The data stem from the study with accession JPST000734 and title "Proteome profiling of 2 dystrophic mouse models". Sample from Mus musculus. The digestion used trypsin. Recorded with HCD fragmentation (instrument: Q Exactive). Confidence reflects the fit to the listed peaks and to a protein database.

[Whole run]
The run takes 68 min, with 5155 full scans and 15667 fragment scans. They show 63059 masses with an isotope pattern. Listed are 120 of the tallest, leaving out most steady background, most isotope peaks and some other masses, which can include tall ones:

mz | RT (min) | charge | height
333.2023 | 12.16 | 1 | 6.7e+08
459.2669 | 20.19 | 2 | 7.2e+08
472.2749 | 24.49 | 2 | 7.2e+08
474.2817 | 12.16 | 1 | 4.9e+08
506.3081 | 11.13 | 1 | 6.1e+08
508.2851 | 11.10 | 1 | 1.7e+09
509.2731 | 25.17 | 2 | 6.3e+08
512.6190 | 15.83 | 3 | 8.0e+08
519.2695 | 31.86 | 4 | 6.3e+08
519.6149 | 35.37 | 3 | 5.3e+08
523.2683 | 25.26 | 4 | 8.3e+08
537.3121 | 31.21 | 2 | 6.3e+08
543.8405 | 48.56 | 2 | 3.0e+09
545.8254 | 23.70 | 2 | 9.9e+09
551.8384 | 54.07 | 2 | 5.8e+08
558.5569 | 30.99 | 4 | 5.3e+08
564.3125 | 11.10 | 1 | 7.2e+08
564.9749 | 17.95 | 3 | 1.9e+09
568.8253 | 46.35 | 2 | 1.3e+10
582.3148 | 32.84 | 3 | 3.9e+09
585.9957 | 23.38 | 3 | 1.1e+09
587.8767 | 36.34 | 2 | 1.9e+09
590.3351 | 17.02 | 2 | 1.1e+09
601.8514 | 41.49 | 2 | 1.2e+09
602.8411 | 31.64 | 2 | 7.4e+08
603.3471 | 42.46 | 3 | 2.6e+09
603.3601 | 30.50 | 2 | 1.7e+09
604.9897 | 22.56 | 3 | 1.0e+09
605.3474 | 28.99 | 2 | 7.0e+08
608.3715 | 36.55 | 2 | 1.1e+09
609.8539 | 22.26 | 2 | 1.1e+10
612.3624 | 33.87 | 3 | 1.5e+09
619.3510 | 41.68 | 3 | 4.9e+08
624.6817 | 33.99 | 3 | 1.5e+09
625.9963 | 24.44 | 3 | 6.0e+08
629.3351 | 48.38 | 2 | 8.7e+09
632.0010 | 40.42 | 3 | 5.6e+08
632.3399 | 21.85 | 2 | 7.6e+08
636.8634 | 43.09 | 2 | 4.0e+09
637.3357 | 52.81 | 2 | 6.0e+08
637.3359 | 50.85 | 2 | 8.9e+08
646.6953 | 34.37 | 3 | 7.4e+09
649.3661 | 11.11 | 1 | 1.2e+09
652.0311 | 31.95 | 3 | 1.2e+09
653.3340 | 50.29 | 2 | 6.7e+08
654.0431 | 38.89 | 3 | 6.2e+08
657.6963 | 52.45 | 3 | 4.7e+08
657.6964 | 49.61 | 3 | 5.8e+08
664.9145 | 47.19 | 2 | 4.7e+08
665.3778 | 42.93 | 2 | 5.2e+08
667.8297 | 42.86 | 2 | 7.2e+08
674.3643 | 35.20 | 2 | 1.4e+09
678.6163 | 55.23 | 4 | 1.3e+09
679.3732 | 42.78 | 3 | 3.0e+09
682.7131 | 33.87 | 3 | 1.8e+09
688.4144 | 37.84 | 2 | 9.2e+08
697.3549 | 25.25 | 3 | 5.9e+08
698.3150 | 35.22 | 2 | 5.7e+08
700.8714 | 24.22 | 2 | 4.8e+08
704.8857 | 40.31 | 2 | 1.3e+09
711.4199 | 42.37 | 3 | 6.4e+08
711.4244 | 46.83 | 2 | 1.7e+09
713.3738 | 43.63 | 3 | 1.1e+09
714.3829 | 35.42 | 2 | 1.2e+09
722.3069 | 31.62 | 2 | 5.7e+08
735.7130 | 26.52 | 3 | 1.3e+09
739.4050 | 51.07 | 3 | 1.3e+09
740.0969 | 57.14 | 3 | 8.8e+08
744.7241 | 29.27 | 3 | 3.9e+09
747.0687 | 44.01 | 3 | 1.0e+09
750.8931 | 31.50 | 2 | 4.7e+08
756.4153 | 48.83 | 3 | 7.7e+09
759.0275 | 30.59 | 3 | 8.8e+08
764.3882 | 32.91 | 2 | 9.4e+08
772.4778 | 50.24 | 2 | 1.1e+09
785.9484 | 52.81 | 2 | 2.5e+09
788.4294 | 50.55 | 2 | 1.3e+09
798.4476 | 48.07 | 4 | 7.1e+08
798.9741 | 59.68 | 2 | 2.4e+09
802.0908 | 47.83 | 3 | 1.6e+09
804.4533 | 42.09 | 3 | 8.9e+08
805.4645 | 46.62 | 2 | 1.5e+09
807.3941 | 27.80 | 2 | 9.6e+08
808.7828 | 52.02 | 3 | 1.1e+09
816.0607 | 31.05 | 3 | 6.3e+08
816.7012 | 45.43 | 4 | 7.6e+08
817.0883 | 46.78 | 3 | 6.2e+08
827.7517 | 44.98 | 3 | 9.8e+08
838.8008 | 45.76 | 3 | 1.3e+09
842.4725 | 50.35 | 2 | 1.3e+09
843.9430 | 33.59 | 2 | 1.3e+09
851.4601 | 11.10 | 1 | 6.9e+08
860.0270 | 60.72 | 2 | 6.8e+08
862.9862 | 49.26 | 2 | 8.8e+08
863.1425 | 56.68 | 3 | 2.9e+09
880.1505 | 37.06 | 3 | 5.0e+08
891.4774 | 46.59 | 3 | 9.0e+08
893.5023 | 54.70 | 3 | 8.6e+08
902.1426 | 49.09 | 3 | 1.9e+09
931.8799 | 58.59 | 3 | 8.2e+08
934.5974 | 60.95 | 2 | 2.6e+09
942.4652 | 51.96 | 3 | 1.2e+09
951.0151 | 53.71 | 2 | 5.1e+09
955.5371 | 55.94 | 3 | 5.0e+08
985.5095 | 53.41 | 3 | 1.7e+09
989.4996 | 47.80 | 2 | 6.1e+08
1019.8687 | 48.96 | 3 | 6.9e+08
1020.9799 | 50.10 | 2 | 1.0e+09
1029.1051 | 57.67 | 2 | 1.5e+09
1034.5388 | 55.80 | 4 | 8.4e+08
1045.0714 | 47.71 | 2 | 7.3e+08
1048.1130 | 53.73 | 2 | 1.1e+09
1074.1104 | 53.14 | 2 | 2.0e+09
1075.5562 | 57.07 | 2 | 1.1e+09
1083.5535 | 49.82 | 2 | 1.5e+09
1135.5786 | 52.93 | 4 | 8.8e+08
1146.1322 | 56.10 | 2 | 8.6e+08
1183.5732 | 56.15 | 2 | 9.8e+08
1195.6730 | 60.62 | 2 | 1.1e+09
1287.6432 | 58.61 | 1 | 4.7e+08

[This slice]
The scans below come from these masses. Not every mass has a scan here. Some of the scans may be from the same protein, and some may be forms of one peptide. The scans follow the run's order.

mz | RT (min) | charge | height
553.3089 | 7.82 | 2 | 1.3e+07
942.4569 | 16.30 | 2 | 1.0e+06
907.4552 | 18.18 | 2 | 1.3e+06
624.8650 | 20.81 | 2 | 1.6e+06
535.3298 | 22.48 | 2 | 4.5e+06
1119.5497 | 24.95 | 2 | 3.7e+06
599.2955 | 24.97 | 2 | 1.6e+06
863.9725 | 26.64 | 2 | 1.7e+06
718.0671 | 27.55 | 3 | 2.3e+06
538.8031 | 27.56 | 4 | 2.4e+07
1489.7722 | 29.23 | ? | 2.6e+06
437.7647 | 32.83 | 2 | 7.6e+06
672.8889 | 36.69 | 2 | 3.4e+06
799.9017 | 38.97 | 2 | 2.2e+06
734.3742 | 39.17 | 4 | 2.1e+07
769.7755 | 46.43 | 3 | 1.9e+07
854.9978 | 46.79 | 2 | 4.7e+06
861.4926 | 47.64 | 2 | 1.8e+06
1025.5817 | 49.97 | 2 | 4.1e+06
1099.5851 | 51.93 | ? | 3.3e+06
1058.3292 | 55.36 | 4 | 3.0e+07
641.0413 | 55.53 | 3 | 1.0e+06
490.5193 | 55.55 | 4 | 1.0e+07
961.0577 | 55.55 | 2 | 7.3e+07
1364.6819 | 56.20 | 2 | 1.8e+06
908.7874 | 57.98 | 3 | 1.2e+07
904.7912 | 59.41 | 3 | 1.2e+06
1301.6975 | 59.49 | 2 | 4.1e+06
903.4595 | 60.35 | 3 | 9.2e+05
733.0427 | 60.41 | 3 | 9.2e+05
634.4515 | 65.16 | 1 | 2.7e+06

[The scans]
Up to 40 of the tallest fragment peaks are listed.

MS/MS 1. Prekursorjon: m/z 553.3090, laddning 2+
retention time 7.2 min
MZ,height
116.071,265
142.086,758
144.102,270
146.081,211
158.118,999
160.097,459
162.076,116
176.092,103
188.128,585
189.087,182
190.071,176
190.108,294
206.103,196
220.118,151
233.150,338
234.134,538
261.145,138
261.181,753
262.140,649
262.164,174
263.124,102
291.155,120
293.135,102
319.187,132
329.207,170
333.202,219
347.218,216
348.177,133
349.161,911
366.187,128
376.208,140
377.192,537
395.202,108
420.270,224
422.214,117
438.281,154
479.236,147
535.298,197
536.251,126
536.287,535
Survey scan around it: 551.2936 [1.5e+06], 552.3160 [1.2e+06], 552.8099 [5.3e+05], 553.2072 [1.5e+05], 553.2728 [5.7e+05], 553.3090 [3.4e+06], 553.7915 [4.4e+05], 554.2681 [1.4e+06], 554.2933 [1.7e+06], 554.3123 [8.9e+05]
Annotation: none made
Candidate sequences: no reliable match

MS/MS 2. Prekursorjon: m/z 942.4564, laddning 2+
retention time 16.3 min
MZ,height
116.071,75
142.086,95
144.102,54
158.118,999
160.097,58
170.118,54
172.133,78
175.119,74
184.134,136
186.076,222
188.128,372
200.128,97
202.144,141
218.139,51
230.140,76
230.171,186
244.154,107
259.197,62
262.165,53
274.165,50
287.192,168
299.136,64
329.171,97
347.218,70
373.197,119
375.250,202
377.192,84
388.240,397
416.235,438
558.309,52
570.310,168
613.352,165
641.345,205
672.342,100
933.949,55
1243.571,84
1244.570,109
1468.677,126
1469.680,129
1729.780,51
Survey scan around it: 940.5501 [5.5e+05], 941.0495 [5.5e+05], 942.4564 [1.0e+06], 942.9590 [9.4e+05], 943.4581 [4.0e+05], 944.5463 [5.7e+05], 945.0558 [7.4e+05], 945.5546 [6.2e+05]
Annotation:
175.119	y1 +R
672.342	y7
1243.571	y13
1468.677	y16 +PGA
287.192	b1 +[+229.1629]-G
416.235	b2 +E
570.310	b4 +PG
641.345	b5 +A
259.197	a1
388.240	a2
613.352	a5
933.949	prec-NH3++
299.136	int P[+15.9949]GQ
230.171	cleaved tag
1244.570	y13 isotope
1469.680	y16 isotope
Candidate sequences:
1) [+229.1629]-GEPGAP[+15.9949]GENGTP[+15.9949]GQAGAR (prob. 35%)

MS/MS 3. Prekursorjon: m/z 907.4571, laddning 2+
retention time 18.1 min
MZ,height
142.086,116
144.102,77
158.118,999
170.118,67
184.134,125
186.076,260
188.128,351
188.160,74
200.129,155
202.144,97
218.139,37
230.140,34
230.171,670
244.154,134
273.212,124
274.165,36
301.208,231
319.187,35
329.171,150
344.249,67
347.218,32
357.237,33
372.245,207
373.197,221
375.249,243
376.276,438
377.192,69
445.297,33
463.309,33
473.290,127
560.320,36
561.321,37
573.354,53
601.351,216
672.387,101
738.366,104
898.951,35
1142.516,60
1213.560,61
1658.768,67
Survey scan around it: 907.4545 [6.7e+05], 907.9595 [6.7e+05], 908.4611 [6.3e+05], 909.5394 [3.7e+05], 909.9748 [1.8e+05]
Annotation:
376.276	y1 +K[+229.1629]
738.366	y4 +SC[+57.0215]D
1142.516	y8
1213.560	y9 +A
301.208	b1 +[+229.1629]-A
372.245	b2 +A
473.290	b3 +T
601.351	b4 +Q
672.387	b5 +A
273.212	a1
344.249	a2
445.297	a3
573.354	a4
230.171	cleaved tag
Candidate sequences:
1) [+229.1629]-AATQASSTESC[+57.0215]DK[+229.1629] (prob. 99%)

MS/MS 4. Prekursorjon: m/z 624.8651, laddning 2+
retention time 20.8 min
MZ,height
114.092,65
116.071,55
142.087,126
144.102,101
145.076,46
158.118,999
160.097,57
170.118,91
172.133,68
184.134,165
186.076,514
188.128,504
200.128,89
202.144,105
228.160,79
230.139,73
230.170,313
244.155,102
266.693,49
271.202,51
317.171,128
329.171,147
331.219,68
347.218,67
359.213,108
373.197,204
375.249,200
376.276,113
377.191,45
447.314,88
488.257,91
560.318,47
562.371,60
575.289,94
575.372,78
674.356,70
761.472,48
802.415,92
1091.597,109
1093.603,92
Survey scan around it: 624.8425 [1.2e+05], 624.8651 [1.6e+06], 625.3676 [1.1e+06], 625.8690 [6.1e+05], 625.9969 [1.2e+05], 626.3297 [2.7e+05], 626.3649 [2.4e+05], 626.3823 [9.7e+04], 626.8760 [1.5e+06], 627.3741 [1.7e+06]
Annotation:
376.276	y1 +K[+229.1629]
447.314	y2 +A
575.372	y3 +Q
761.472	y5 +SV
359.213	b1 +[+229.1629]-E
488.257	b2 +E
575.289	b3 +S
674.356	b4 +V
802.415	b5 +Q
331.219	a1
230.170	cleaved tag
Candidate sequences:
1) [+229.1629]-EESVQAK[+229.1629] (prob. 99%)

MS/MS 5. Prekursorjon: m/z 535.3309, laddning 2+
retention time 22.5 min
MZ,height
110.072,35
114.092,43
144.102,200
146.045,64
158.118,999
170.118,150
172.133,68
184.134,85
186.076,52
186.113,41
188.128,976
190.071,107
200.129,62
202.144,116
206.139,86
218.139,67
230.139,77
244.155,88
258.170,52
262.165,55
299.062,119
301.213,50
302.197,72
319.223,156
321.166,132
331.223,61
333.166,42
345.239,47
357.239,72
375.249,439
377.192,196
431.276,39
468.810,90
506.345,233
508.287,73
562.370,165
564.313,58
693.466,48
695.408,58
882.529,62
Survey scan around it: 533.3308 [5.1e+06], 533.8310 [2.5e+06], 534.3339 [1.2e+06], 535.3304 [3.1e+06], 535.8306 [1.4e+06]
Annotation: none made
Candidate sequences: no reliable match

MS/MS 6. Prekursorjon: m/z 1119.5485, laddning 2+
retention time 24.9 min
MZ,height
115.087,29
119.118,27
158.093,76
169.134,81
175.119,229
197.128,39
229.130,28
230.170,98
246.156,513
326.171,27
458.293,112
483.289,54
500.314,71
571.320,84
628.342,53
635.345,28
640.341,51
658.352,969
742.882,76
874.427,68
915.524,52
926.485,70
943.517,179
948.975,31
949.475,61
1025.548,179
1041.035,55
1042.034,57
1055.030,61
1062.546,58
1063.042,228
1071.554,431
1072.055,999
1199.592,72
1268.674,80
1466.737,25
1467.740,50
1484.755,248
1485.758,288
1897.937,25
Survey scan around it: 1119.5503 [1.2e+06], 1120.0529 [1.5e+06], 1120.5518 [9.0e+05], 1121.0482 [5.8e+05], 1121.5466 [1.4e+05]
Annotation: none made
Candidate sequences: no reliable match

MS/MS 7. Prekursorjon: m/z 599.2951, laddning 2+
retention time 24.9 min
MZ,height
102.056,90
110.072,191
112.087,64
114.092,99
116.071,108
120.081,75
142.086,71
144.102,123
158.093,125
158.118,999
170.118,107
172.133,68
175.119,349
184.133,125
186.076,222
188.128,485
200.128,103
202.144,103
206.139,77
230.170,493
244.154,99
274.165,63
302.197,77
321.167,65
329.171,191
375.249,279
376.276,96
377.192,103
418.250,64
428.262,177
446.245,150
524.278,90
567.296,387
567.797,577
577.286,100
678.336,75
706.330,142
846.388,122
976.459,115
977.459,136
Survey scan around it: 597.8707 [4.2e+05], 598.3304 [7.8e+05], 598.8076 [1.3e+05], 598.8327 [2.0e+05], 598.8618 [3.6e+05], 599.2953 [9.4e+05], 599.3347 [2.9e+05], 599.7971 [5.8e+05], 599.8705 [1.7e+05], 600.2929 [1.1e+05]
Annotation:
175.119	y1 +R
446.245	b2 +[+229.1629]-SE
577.286	b3 +M
706.330	b4 +E
158.093	y1-NH3
428.262	y4-CH4SO
846.388	b6-CH4SO
418.250	a2
678.336	a4
567.296	prec-CH4SO++
102.056	imm. E
112.087	imm. R-NH3
230.170	cleaved tag
Candidate sequences:
1) [+229.1629]-SEMEM[+15.9949]GLR (prob. 90%)

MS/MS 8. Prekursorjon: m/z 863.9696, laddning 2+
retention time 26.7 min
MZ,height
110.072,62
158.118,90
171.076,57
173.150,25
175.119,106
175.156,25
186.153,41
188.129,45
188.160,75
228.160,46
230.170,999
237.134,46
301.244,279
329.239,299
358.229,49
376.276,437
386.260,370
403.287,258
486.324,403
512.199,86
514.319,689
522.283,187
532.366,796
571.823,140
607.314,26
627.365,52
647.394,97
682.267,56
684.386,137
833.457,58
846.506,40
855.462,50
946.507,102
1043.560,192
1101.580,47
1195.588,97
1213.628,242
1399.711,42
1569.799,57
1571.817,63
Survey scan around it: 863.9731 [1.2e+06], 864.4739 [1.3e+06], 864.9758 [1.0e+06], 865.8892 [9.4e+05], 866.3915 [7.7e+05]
Annotation:
376.276	y1 +K[+229.1629]
532.366	y3 +GV
647.394	y4 +D
833.457	y6 +GE
946.507	y7 +P[+15.9949]
1043.560	y8 +P
522.283	y8++
1213.628	y10 +P[+15.9949]G
607.314	y10++
329.239	b1 +[+229.1629]-V
386.260	b2 +G
514.319	b3 +Q
627.365	b4 +P[+15.9949]
684.386	b5 +G
1195.588	b10
301.244	a1
486.324	a3
855.462	prec-NH3++
171.076	int P[+15.9949]G
512.199	int PP[+15.9949]GED
230.170	cleaved tag
Candidate sequences:
1) [+229.1629]-VGQP[+15.9949]GPP[+15.9949]GEDGVK[+229.1629] (prob. 75%)

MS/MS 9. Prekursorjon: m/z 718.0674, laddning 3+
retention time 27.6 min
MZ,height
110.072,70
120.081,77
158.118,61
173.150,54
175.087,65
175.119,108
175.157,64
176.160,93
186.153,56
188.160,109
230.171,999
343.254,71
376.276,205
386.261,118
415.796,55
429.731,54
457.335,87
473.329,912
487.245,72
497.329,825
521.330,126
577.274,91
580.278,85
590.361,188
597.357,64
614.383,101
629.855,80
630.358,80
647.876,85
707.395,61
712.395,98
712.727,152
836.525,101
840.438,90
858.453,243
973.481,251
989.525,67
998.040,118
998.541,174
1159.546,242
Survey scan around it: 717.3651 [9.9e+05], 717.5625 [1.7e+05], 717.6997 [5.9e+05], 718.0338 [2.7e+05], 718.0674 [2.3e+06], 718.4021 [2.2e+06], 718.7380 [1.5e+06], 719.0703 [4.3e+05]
Annotation:
376.276	y1 +K[+229.1629]
473.329	y2 +P
415.796	y3++ +K[+229.1629]
497.329	y4++ +Y
590.361	y6++ +AD
647.876	y7++ +D
343.254	b1 +[+229.1629]-L
614.383	b3 +RD
858.453	b5 +ED
429.731	b5++
973.481	b6 +D
487.245	b6++
1159.546	b8 +AD
580.278	b8++
840.438	b10++ +YK[+229.1629]
597.357	b3-NH3
712.395	prec-NH3+++
521.330	int YK[+229.1629]
707.395	int ADYK[+229.1629]
230.171	cleaved tag
712.727	prec-NH3+++ isotope
Candidate sequences:
1) [+229.1629]-LRDEDDADYK[+229.1629]PK[+229.1629] (prob. 99%)

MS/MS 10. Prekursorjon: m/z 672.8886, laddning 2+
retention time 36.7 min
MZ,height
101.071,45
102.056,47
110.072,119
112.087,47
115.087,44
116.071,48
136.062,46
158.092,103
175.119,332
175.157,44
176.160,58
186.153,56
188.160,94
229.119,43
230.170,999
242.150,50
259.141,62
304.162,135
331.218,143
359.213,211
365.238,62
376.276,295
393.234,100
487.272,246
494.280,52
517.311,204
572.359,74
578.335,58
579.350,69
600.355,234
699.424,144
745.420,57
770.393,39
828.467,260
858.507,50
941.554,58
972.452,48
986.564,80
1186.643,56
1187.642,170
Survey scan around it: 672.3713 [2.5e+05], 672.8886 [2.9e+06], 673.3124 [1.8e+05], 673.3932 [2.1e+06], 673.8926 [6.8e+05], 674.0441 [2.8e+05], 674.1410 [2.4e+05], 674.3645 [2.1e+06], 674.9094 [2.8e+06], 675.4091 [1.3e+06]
Annotation:
175.119	y1 +R
517.311	y4 +LQT
745.420	y6 +VE
858.507	y7 +I
986.564	y8 +Q
359.213	b1 +[+229.1629]-E
487.272	b2 +Q
600.355	b3 +I
699.424	b4 +V
828.467	b5 +E
941.554	b6 +L
158.092	y1-NH3
259.141	y2-NH3
331.218	a1
572.359	a3
229.119	int VE
242.150	int QI
101.071	imm. Q
102.056	imm. E
112.087	imm. R-NH3
230.170	cleaved tag
Candidate sequences:
1) [+229.1629]-EQIVELQTR (prob. 99%)

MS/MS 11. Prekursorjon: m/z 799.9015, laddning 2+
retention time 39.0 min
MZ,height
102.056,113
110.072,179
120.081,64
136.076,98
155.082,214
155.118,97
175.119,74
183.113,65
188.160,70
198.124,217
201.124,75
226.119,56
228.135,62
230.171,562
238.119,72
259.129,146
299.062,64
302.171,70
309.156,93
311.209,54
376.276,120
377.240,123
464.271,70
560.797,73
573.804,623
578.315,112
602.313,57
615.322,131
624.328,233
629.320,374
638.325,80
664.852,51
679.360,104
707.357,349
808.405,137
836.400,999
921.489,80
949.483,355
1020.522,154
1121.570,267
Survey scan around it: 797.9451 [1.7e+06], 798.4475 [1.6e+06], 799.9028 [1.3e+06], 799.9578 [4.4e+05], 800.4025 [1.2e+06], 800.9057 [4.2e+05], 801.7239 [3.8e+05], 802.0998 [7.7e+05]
Annotation: none made
Candidate sequences: no peptide assigned

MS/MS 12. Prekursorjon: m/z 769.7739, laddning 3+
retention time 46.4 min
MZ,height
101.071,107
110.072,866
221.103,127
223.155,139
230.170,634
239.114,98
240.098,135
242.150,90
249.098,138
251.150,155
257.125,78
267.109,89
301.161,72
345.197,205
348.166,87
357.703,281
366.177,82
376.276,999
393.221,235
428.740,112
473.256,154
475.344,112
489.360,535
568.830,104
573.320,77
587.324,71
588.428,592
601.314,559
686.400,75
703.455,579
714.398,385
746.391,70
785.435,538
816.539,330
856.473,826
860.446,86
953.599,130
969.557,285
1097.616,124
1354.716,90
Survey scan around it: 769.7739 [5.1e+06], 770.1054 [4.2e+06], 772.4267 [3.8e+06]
Annotation:
376.276	y1 +K[+229.1629]
489.360	y2 +I
588.428	y3 +V
703.455	y4 +D
816.539	y5 +L
953.599	y6 +H
345.197	b1 +[+229.1629]-D
473.256	b2 +Q
601.314	b3 +Q
714.398	b4 +L
785.435	b5 +A
856.473	b6 +A
969.557	b7 +L
1097.616	b8 +Q
1354.716	b10 +QE
746.391	b11++ +H
860.446	b13++ +LD
573.320	a3
686.400	a4
223.155	int HL-CO
239.114	int EH-CO
242.150	int QL
249.098	int EH-H2O
251.150	int HL
257.125	int QQ
267.109	int EH
366.177	int HLD
101.071	imm. Q
110.072	imm. H
230.170	cleaved tag
Candidate sequences:
1) [+229.1629]-DQQLAALQQEHLDVIK[+229.1629] (prob. 99%)

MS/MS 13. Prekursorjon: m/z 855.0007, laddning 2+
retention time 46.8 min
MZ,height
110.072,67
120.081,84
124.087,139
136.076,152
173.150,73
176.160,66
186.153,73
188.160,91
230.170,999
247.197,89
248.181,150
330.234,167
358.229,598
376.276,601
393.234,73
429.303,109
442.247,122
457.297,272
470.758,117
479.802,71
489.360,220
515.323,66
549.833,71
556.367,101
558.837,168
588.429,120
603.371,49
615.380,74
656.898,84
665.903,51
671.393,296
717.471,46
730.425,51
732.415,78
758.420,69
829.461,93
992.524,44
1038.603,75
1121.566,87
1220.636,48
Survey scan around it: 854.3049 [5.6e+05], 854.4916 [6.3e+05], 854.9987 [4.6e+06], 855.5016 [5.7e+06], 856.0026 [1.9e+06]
Annotation:
376.276	y1 +K[+229.1629]
489.360	y2 +I
588.429	y3 +V
717.471	y4 +E
1038.603	y7 +SAY
358.229	b1 +[+229.1629]-Q
457.297	b2 +V
556.367	b3 +V
671.393	b4 +D
758.420	b5 +S
829.461	b6 +A
992.524	b7 +Y
1121.566	b8 +E
1220.636	b9 +V
330.234	a1
429.303	a2
730.425	a5
136.076	imm. Y
230.170	cleaved tag
Candidate sequences:
1) [+229.1629]-QVVDSAYEVIK[+229.1629] (prob. 99%)

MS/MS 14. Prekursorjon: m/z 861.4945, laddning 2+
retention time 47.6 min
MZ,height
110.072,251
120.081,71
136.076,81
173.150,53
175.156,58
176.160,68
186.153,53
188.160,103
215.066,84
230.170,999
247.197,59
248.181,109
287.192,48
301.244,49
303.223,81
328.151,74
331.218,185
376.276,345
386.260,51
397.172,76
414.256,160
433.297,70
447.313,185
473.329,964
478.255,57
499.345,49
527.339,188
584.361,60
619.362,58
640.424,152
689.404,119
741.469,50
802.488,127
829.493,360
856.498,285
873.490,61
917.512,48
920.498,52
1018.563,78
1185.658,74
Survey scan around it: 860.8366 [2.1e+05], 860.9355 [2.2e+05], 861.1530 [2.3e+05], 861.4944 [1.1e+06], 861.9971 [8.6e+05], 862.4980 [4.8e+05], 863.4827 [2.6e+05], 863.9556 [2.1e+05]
Annotation:
376.276	y1 +K[+229.1629]
473.329	y2 +P
689.404	y4 +SE
802.488	y5 +I
917.512	y6 +D
1018.563	y7 +T
331.218	b1 +[+229.1629]-T
478.255	b2 +M[+15.9949]
920.498	b6
584.361	y3-H2O
414.256	b2-CH4SO
527.339	b3-CH4SO
640.424	b4-CH4SO
741.469	b5-CH4SO
856.498	b6-CH4SO
1185.658	b9-CH4SO
303.223	a1
829.493	prec-CH4SO++
230.170	cleaved tag
Candidate sequences:
1) [+229.1629]-TM[+15.9949]LLTDISEPK[+229.1629] (prob. 99%)

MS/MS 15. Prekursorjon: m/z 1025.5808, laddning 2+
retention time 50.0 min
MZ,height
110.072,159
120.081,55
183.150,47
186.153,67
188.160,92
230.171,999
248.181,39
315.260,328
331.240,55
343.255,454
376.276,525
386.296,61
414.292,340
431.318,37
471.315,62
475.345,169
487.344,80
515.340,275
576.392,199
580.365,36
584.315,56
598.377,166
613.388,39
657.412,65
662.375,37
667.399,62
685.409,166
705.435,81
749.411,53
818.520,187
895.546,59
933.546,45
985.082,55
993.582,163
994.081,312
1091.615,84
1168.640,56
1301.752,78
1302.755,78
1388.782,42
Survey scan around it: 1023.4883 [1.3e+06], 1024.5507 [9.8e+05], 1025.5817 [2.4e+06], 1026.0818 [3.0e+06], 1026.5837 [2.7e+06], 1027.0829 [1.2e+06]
Annotation:
376.276	y1 +K[+229.1629]
475.345	y2 +V
576.392	y3 +T
705.435	y4 +E
818.520	y5 +L
933.546	y6 +D
1091.615	y8 +GT
1301.752	y10 +PI
1388.782	y11 +S
343.255	b1 +[+229.1629]-L
414.292	b2 +A
515.340	b3 +T
662.375	b4 +M[+15.9949]
749.411	b5 +S
598.377	b4-CH4SO
685.409	b5-CH4SO
895.546	b7-CH4SO
1168.640	b10-CH4SO
315.260	a1
386.296	a2
487.344	a3
993.582	prec-CH4SO++
230.171	cleaved tag
994.081	prec-CH4SO++ isotope
1302.755	y10 isotope
Candidate sequences:
1) [+229.1629]-LATM[+15.9949]SPIGTDLETVK[+229.1629] (prob. 99%)

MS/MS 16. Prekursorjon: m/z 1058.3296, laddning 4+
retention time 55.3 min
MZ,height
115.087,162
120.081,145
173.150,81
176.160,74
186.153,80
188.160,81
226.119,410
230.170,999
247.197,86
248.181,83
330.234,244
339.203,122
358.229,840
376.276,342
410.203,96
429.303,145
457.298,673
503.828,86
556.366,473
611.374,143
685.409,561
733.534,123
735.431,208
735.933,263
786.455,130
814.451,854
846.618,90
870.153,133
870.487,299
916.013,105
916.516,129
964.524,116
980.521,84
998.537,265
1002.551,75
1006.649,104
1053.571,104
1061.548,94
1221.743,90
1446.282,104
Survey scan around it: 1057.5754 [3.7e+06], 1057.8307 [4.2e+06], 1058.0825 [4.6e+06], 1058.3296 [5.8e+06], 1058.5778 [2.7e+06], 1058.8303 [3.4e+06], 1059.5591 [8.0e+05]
Annotation:
376.276	y1 +K[+229.1629]
733.534	y2 +K[+229.1629]
846.618	y3 +L
1006.649	y4 +C[+57.0215]
503.828	y4++
1221.743	y6 +SQ
611.374	y6++
735.431	y8++ +FT
916.013	y11++ +FVD
870.153	y16+++
1446.282	y19++ +PAD
964.524	y19+++
358.229	b1 +[+229.1629]-Q
457.298	b2 +V
556.366	b3 +V
685.409	b4 +E
814.451	b5 +E
998.537	b7 +PS
980.521	b7-H2O
330.234	a1
429.303	a2
786.455	a5
226.119	int PQ
339.203	int PQL
410.203	int PSPQ
120.081	imm. F
230.170	cleaved tag
735.933	y8++ isotope
870.487	y16+++ isotope
916.516	y11++ isotope
Candidate sequences:
1) [+229.1629]-QVVEEPSPQLPADK[+229.1629]FSADFVDFTSQC[+57.0215]LK[+229.1629]K[+229.1629] selected as M+3 (prob. 98%)

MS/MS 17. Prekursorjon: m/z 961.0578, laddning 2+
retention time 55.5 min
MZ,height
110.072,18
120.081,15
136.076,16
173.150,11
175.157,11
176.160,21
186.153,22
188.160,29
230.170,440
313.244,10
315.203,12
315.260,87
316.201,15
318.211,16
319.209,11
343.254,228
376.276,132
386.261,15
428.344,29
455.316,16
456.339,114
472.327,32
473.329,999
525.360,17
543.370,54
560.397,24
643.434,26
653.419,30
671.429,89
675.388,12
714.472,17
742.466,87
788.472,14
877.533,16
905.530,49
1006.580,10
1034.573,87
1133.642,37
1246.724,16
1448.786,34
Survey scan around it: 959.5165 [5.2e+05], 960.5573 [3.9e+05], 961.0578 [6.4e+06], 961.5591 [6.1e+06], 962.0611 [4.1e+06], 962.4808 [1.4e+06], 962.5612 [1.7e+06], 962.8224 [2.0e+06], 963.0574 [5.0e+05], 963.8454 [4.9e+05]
Annotation:
376.276	y1 +K[+229.1629]
473.329	y2 +P
675.388	y4 +SD
788.472	y5 +L
343.254	b1 +[+229.1629]-L
456.339	b2 +I
543.370	b3 +S
671.429	b4 +Q
742.466	b5 +A
905.530	b6 +Y
1034.573	b7 +E
1133.642	b8 +V
1246.724	b9 +L
1448.786	b11 +SD
455.316	y2-H2O
525.360	b3-H2O
653.419	b4-H2O
315.260	a1
428.344	a2
643.434	a4
714.472	a5
877.533	a6
1006.580	a7
136.076	imm. Y
230.170	cleaved tag
Candidate sequences:
1) [+229.1629]-LISQAYEVLSDPK[+229.1629] (prob. 99%)

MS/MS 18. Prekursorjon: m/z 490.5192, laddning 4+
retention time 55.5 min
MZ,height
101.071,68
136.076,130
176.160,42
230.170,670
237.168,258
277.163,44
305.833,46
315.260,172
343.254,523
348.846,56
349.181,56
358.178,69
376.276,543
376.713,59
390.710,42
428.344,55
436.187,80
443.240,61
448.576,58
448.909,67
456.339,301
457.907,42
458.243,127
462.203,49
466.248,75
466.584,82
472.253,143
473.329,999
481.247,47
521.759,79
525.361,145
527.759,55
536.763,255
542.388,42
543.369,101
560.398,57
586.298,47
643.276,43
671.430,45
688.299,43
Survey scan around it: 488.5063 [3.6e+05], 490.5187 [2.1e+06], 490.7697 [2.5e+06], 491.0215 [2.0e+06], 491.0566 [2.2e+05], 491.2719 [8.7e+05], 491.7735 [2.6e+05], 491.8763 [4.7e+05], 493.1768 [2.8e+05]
Compared with scan 17, this peptide measures about 37.95 Da heavier. Recurring here: that scan's b1, b2, b3, b4, y1 and y2.
Annotation:
376.276	y1 +K[+229.1629]
473.329	y2 +P
237.168	y2++
343.254	b1 +[+229.1629]-L
456.339	b2 +I
543.369	b3 +S
671.430	b4 +Q
525.361	b3-H2O
315.260	a1
428.344	a2
101.071	imm. Q
136.076	imm. Y
230.170	cleaved tag
Candidate sequences:
1) [+229.1629]-LISQAYEVLSDPK[+229.1629] with a calcium ion in place of two protons (+37.947 Da) (unlocalised) (prob. 90%)

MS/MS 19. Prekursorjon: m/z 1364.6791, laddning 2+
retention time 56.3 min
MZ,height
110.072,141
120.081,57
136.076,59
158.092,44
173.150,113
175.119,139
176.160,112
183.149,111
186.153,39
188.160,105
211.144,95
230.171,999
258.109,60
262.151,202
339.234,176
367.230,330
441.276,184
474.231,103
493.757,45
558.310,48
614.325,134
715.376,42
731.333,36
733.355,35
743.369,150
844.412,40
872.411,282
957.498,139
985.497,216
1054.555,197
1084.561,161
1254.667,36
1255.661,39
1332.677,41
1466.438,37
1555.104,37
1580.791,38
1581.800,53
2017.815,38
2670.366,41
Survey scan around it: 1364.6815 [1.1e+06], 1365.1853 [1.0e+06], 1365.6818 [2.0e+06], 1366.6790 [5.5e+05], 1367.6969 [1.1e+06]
Annotation:
175.119	y1 +R
262.151	y2 +S
367.230	b1 +[+229.1629]-H
614.325	b3 +GW[+3.9949]
743.369	b4 +E
872.411	b5 +E
985.497	b6 +L
1084.561	b7 +V
158.092	y1-NH3
474.231	y4-CH4SO
731.333	y6-CH4SO
1054.555	y9-CH4SO
1254.667	y11-CH4SO
1580.791	y13-CH4SO
339.234	a1
715.376	a4
844.412	a5
957.498	a6
1332.677	prec-CH4SO++
183.149	int PL-CO
211.144	int PL
258.109	int QE
110.072	imm. H
136.076	imm. Y
230.171	cleaved tag
1255.661	y11-CH4SO isotope
1581.800	y13-CH4SO isotope
Candidate sequences:
1) [+229.1629]-HGW[+3.9949]EELVYYTVPLIQEM[+15.9949]ESR (prob. 30%)
2) [+229.1629]-HGW[+3.9949]EELVYYTVP[+15.9949]LIQEMESR (prob. 5%)
Positional isomers that this scan does not fully resolve.

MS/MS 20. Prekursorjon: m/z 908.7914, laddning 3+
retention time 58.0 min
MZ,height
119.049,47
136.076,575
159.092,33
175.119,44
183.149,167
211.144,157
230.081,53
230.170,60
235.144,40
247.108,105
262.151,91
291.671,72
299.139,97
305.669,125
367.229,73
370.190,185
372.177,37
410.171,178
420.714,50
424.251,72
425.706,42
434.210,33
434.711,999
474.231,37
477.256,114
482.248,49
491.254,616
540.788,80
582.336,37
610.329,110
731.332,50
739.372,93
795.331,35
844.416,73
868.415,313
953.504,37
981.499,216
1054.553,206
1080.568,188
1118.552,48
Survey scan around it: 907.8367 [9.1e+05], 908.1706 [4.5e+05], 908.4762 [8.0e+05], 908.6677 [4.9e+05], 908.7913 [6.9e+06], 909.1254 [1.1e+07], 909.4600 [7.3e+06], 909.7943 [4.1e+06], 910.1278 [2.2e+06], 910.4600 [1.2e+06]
Annotation:
175.119	y1 +R
262.151	y2 +S
795.331	y6
1118.552	y9 +PLI
367.229	b1 +[+229.1629]-H
424.251	b2 +G
610.329	b3 +W
305.669	b3++
739.372	b4 +E
370.190	b4++
868.415	b5 +E
434.711	b5++
981.499	b6 +L
491.254	b6++
1080.568	b7 +V
540.788	b7++
474.231	y4-CH4SO
731.332	y6-CH4SO
844.416	y7-CH4SO
1054.553	y9-CH4SO
425.706	b5-H2O++
482.248	b6-H2O++
582.336	a3
953.504	a6
183.149	int PL-CO
211.144	int PL
372.177	int EEL
136.076	imm. Y
159.092	imm. W
230.170	cleaved tag
Candidate sequences:
1) [+229.1629]-HGWEELVYYTVPLIQEM[+15.9949]ESR (prob. 99%)

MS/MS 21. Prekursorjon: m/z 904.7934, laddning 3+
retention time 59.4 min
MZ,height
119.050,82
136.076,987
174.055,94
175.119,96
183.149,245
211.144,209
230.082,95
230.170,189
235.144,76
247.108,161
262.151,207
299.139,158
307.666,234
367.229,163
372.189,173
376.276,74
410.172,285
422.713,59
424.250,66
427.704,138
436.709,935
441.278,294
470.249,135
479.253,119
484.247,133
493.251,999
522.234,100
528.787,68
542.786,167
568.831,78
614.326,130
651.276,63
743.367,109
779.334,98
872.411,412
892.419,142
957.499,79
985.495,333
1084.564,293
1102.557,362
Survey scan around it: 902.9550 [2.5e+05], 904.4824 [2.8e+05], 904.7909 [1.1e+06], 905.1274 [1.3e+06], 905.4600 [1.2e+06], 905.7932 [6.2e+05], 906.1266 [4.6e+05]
Compared with scan 20, this peptide measures about 11.99 Da lighter. Recurring here: that scan's b1, b2, y1 and y2.
Annotation:
175.119	y1 +R
262.151	y2 +S
522.234	y4 +ME
651.276	y5 +E
779.334	y6 +Q
892.419	y7 +I
1102.557	y9 +PL
367.229	b1 +[+229.1629]-H
424.250	b2 +G
614.326	b3 +W[+3.9949]
307.666	b3++
743.367	b4 +E
372.189	b4++
872.411	b5 +E
436.709	b5++
985.495	b6 +L
493.251	b6++
1084.564	b7 +V
542.786	b7++
427.704	b5-H2O++
484.247	b6-H2O++
957.499	a6
183.149	int PL-CO
211.144	int PL
136.076	imm. Y
230.170	cleaved tag
Candidate sequences:
1) [+229.1629]-HGW[+3.9949]EELVYYTVPLIQEMESR (prob. 90%)

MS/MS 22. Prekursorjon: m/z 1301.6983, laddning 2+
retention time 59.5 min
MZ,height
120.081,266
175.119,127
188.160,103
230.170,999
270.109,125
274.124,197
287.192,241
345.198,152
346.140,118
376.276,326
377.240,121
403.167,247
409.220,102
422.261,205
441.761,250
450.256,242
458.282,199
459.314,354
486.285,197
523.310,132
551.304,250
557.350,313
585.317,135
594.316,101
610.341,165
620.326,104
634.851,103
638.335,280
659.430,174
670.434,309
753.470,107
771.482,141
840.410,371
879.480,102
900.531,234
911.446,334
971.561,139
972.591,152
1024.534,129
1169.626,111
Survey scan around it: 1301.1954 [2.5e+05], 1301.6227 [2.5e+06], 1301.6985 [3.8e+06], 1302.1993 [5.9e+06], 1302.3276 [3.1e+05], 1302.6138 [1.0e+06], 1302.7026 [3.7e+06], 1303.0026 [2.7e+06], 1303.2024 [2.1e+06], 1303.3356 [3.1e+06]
Annotation:
376.276	y1 +K[+229.1629]
523.310	y2 +M[+15.9949]
287.192	b1 +[+229.1629]-G
450.256	b2 +Y
551.304	b3 +T
638.335	b4 +S
840.410	b5 +W[+15.9949]
911.446	b6 +A
1024.534	b7 +I
459.314	y2-CH4SO
659.430	y4-CH4SO
972.591	y7-CH4SO
620.326	b4-H2O
422.261	a2
610.341	a4
230.170	cleaved tag
Candidate sequences:
1) [+229.1629]-GYTSW[+15.9949]AIGLSVADLAESIM[+15.9949]K[+229.1629] (prob. 40%)

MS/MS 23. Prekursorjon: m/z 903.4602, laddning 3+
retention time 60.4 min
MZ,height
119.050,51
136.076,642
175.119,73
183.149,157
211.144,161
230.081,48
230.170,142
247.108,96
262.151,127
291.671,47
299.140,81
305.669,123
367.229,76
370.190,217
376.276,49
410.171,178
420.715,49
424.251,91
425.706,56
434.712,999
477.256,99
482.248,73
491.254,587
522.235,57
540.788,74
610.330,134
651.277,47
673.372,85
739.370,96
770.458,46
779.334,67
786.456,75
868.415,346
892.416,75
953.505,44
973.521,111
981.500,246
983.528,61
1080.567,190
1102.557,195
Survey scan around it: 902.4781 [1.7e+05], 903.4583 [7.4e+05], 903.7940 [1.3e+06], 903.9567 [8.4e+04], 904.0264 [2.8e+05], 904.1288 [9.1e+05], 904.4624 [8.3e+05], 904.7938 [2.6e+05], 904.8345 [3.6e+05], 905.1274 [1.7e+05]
Compared with scan 21, this peptide measures about 4.00 Da lighter. Shared peaks include scan 21's b2, y1, y2, y4, y5, y6, y7 and y9. Moved by the same mass, divided by the ion's charge: scan 21's b3 to 610.330, b3++ to 305.669, b4 to 739.370, b4++ to 370.190, b5 to 868.415.
Annotation:
175.119	y1 +R
262.151	y2 +S
522.235	y4 +ME
651.277	y5 +E
779.334	y6 +Q
892.416	y7 +I
1102.557	y9 +PL
367.229	b1 +[+229.1629]-H
424.251	b2 +G
610.330	b3 +W
305.669	b3++
739.370	b4 +E
370.190	b4++
868.415	b5 +E
434.712	b5++
981.500	b6 +L
491.254	b6++
1080.567	b7 +V
540.788	b7++
425.706	b5-H2O++
482.248	b6-H2O++
953.505	a6
183.149	int PL-CO
211.144	int PL
136.076	imm. Y
230.170	cleaved tag
Candidate sequences:
1) [+229.1629]-HGWEELVYYTVPLIQEMESR (prob. 99%)

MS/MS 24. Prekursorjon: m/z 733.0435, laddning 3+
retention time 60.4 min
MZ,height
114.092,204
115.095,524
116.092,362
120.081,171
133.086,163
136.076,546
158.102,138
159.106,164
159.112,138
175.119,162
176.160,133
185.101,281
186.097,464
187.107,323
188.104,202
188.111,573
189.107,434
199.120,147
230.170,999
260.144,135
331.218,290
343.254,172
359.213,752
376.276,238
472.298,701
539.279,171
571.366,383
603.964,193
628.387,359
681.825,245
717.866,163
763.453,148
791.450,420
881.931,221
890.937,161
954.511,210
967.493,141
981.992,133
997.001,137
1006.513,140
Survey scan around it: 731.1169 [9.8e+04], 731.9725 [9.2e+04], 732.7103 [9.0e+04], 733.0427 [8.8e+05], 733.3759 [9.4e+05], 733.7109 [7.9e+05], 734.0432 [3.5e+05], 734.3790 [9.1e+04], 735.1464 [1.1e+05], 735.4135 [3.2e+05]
Annotation: none made
Candidate sequences: none found

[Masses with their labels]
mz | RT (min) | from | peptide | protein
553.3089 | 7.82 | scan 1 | unknown | -
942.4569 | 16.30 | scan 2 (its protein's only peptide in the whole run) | [+229.1629]-GEPGAP[+15.9949]GENGTP[+15.9949]GQAGAR (only a guess) | Col1a2, if the peptide is right (rests on one peptide)
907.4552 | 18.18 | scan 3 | [+229.1629]-AATQASSTESC[+57.0215]DK[+229.1629] | Tmpo
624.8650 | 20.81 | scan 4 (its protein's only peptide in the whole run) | [+229.1629]-EESVQAK[+229.1629] | Larp7 (rests on one peptide)
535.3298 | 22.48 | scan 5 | unknown | -
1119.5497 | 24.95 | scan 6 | unknown | -
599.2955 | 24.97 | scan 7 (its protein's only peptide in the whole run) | [+229.1629]-SEMEM[+15.9949]GLR | Hk1 (rests on one peptide)
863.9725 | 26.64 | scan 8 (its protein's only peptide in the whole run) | [+229.1629]-VGQP[+15.9949]GPP[+15.9949]GEDGVK[+229.1629] (uncertain) | Col5a3, if the peptide is right (rests on one peptide)
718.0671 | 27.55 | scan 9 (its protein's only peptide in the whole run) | [+229.1629]-LRDEDDADYK[+229.1629]PK[+229.1629] | Top1 (rests on one peptide)
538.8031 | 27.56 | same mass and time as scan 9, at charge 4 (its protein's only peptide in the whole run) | [+229.1629]-LRDEDDADYK[+229.1629]PK[+229.1629] | Top1 (rests on one peptide)
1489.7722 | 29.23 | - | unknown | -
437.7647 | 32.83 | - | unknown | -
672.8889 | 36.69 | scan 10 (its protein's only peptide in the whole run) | [+229.1629]-EQIVELQTR | Rb1cc1 (rests on one peptide)
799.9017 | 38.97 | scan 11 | unknown | -
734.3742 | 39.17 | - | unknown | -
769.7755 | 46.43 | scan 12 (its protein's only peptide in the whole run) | [+229.1629]-DQQLAALQQEHLDVIK[+229.1629] | Golga3 (rests on one peptide)
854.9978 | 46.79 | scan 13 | [+229.1629]-QVVDSAYEVIK[+229.1629] | Ldha
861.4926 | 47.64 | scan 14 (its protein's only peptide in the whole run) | [+229.1629]-TM[+15.9949]LLTDISEPK[+229.1629] | Ahctf1 (rests on one peptide)
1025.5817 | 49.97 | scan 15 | [+229.1629]-LATM[+15.9949]SPIGTDLETVK[+229.1629] | Dst
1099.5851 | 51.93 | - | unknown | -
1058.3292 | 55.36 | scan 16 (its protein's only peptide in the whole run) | [+229.1629]-QVVEEPSPQLPADK[+229.1629]FSADFVDFTSQC[+57.0215]LK[+229.1629]K[+229.1629] selected as M+3 | Map2k6 (rests on one peptide)
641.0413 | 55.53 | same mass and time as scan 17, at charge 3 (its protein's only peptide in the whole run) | [+229.1629]-LISQAYEVLSDPK[+229.1629] | Dnaja4 (rests on one peptide)
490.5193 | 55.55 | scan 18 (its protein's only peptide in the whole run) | [+229.1629]-LISQAYEVLSDPK[+229.1629], carrying a calcium ion in place of two protons (+37.947 Da) at an undetermined site | Dnaja4 (rests on one peptide)
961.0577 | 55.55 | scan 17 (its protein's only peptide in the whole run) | [+229.1629]-LISQAYEVLSDPK[+229.1629] | Dnaja4 (rests on one peptide)
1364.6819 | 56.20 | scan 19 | [+229.1629]-HGW[+3.9949]EELVYYTVPLIQEM[+15.9949]ESR (only a guess) | Nipsnap2, if the peptide is right
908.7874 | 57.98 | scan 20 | [+229.1629]-HGWEELVYYTVPLIQEM[+15.9949]ESR | Nipsnap2
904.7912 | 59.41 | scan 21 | [+229.1629]-HGW[+3.9949]EELVYYTVPLIQEMESR | Nipsnap2
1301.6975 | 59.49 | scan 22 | [+229.1629]-GYTSW[+15.9949]AIGLSVADLAESIM[+15.9949]K[+229.1629] (only a guess) | Ldha, if the peptide is right
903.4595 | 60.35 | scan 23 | [+229.1629]-HGWEELVYYTVPLIQEMESR | Nipsnap2
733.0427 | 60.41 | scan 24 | unknown | -
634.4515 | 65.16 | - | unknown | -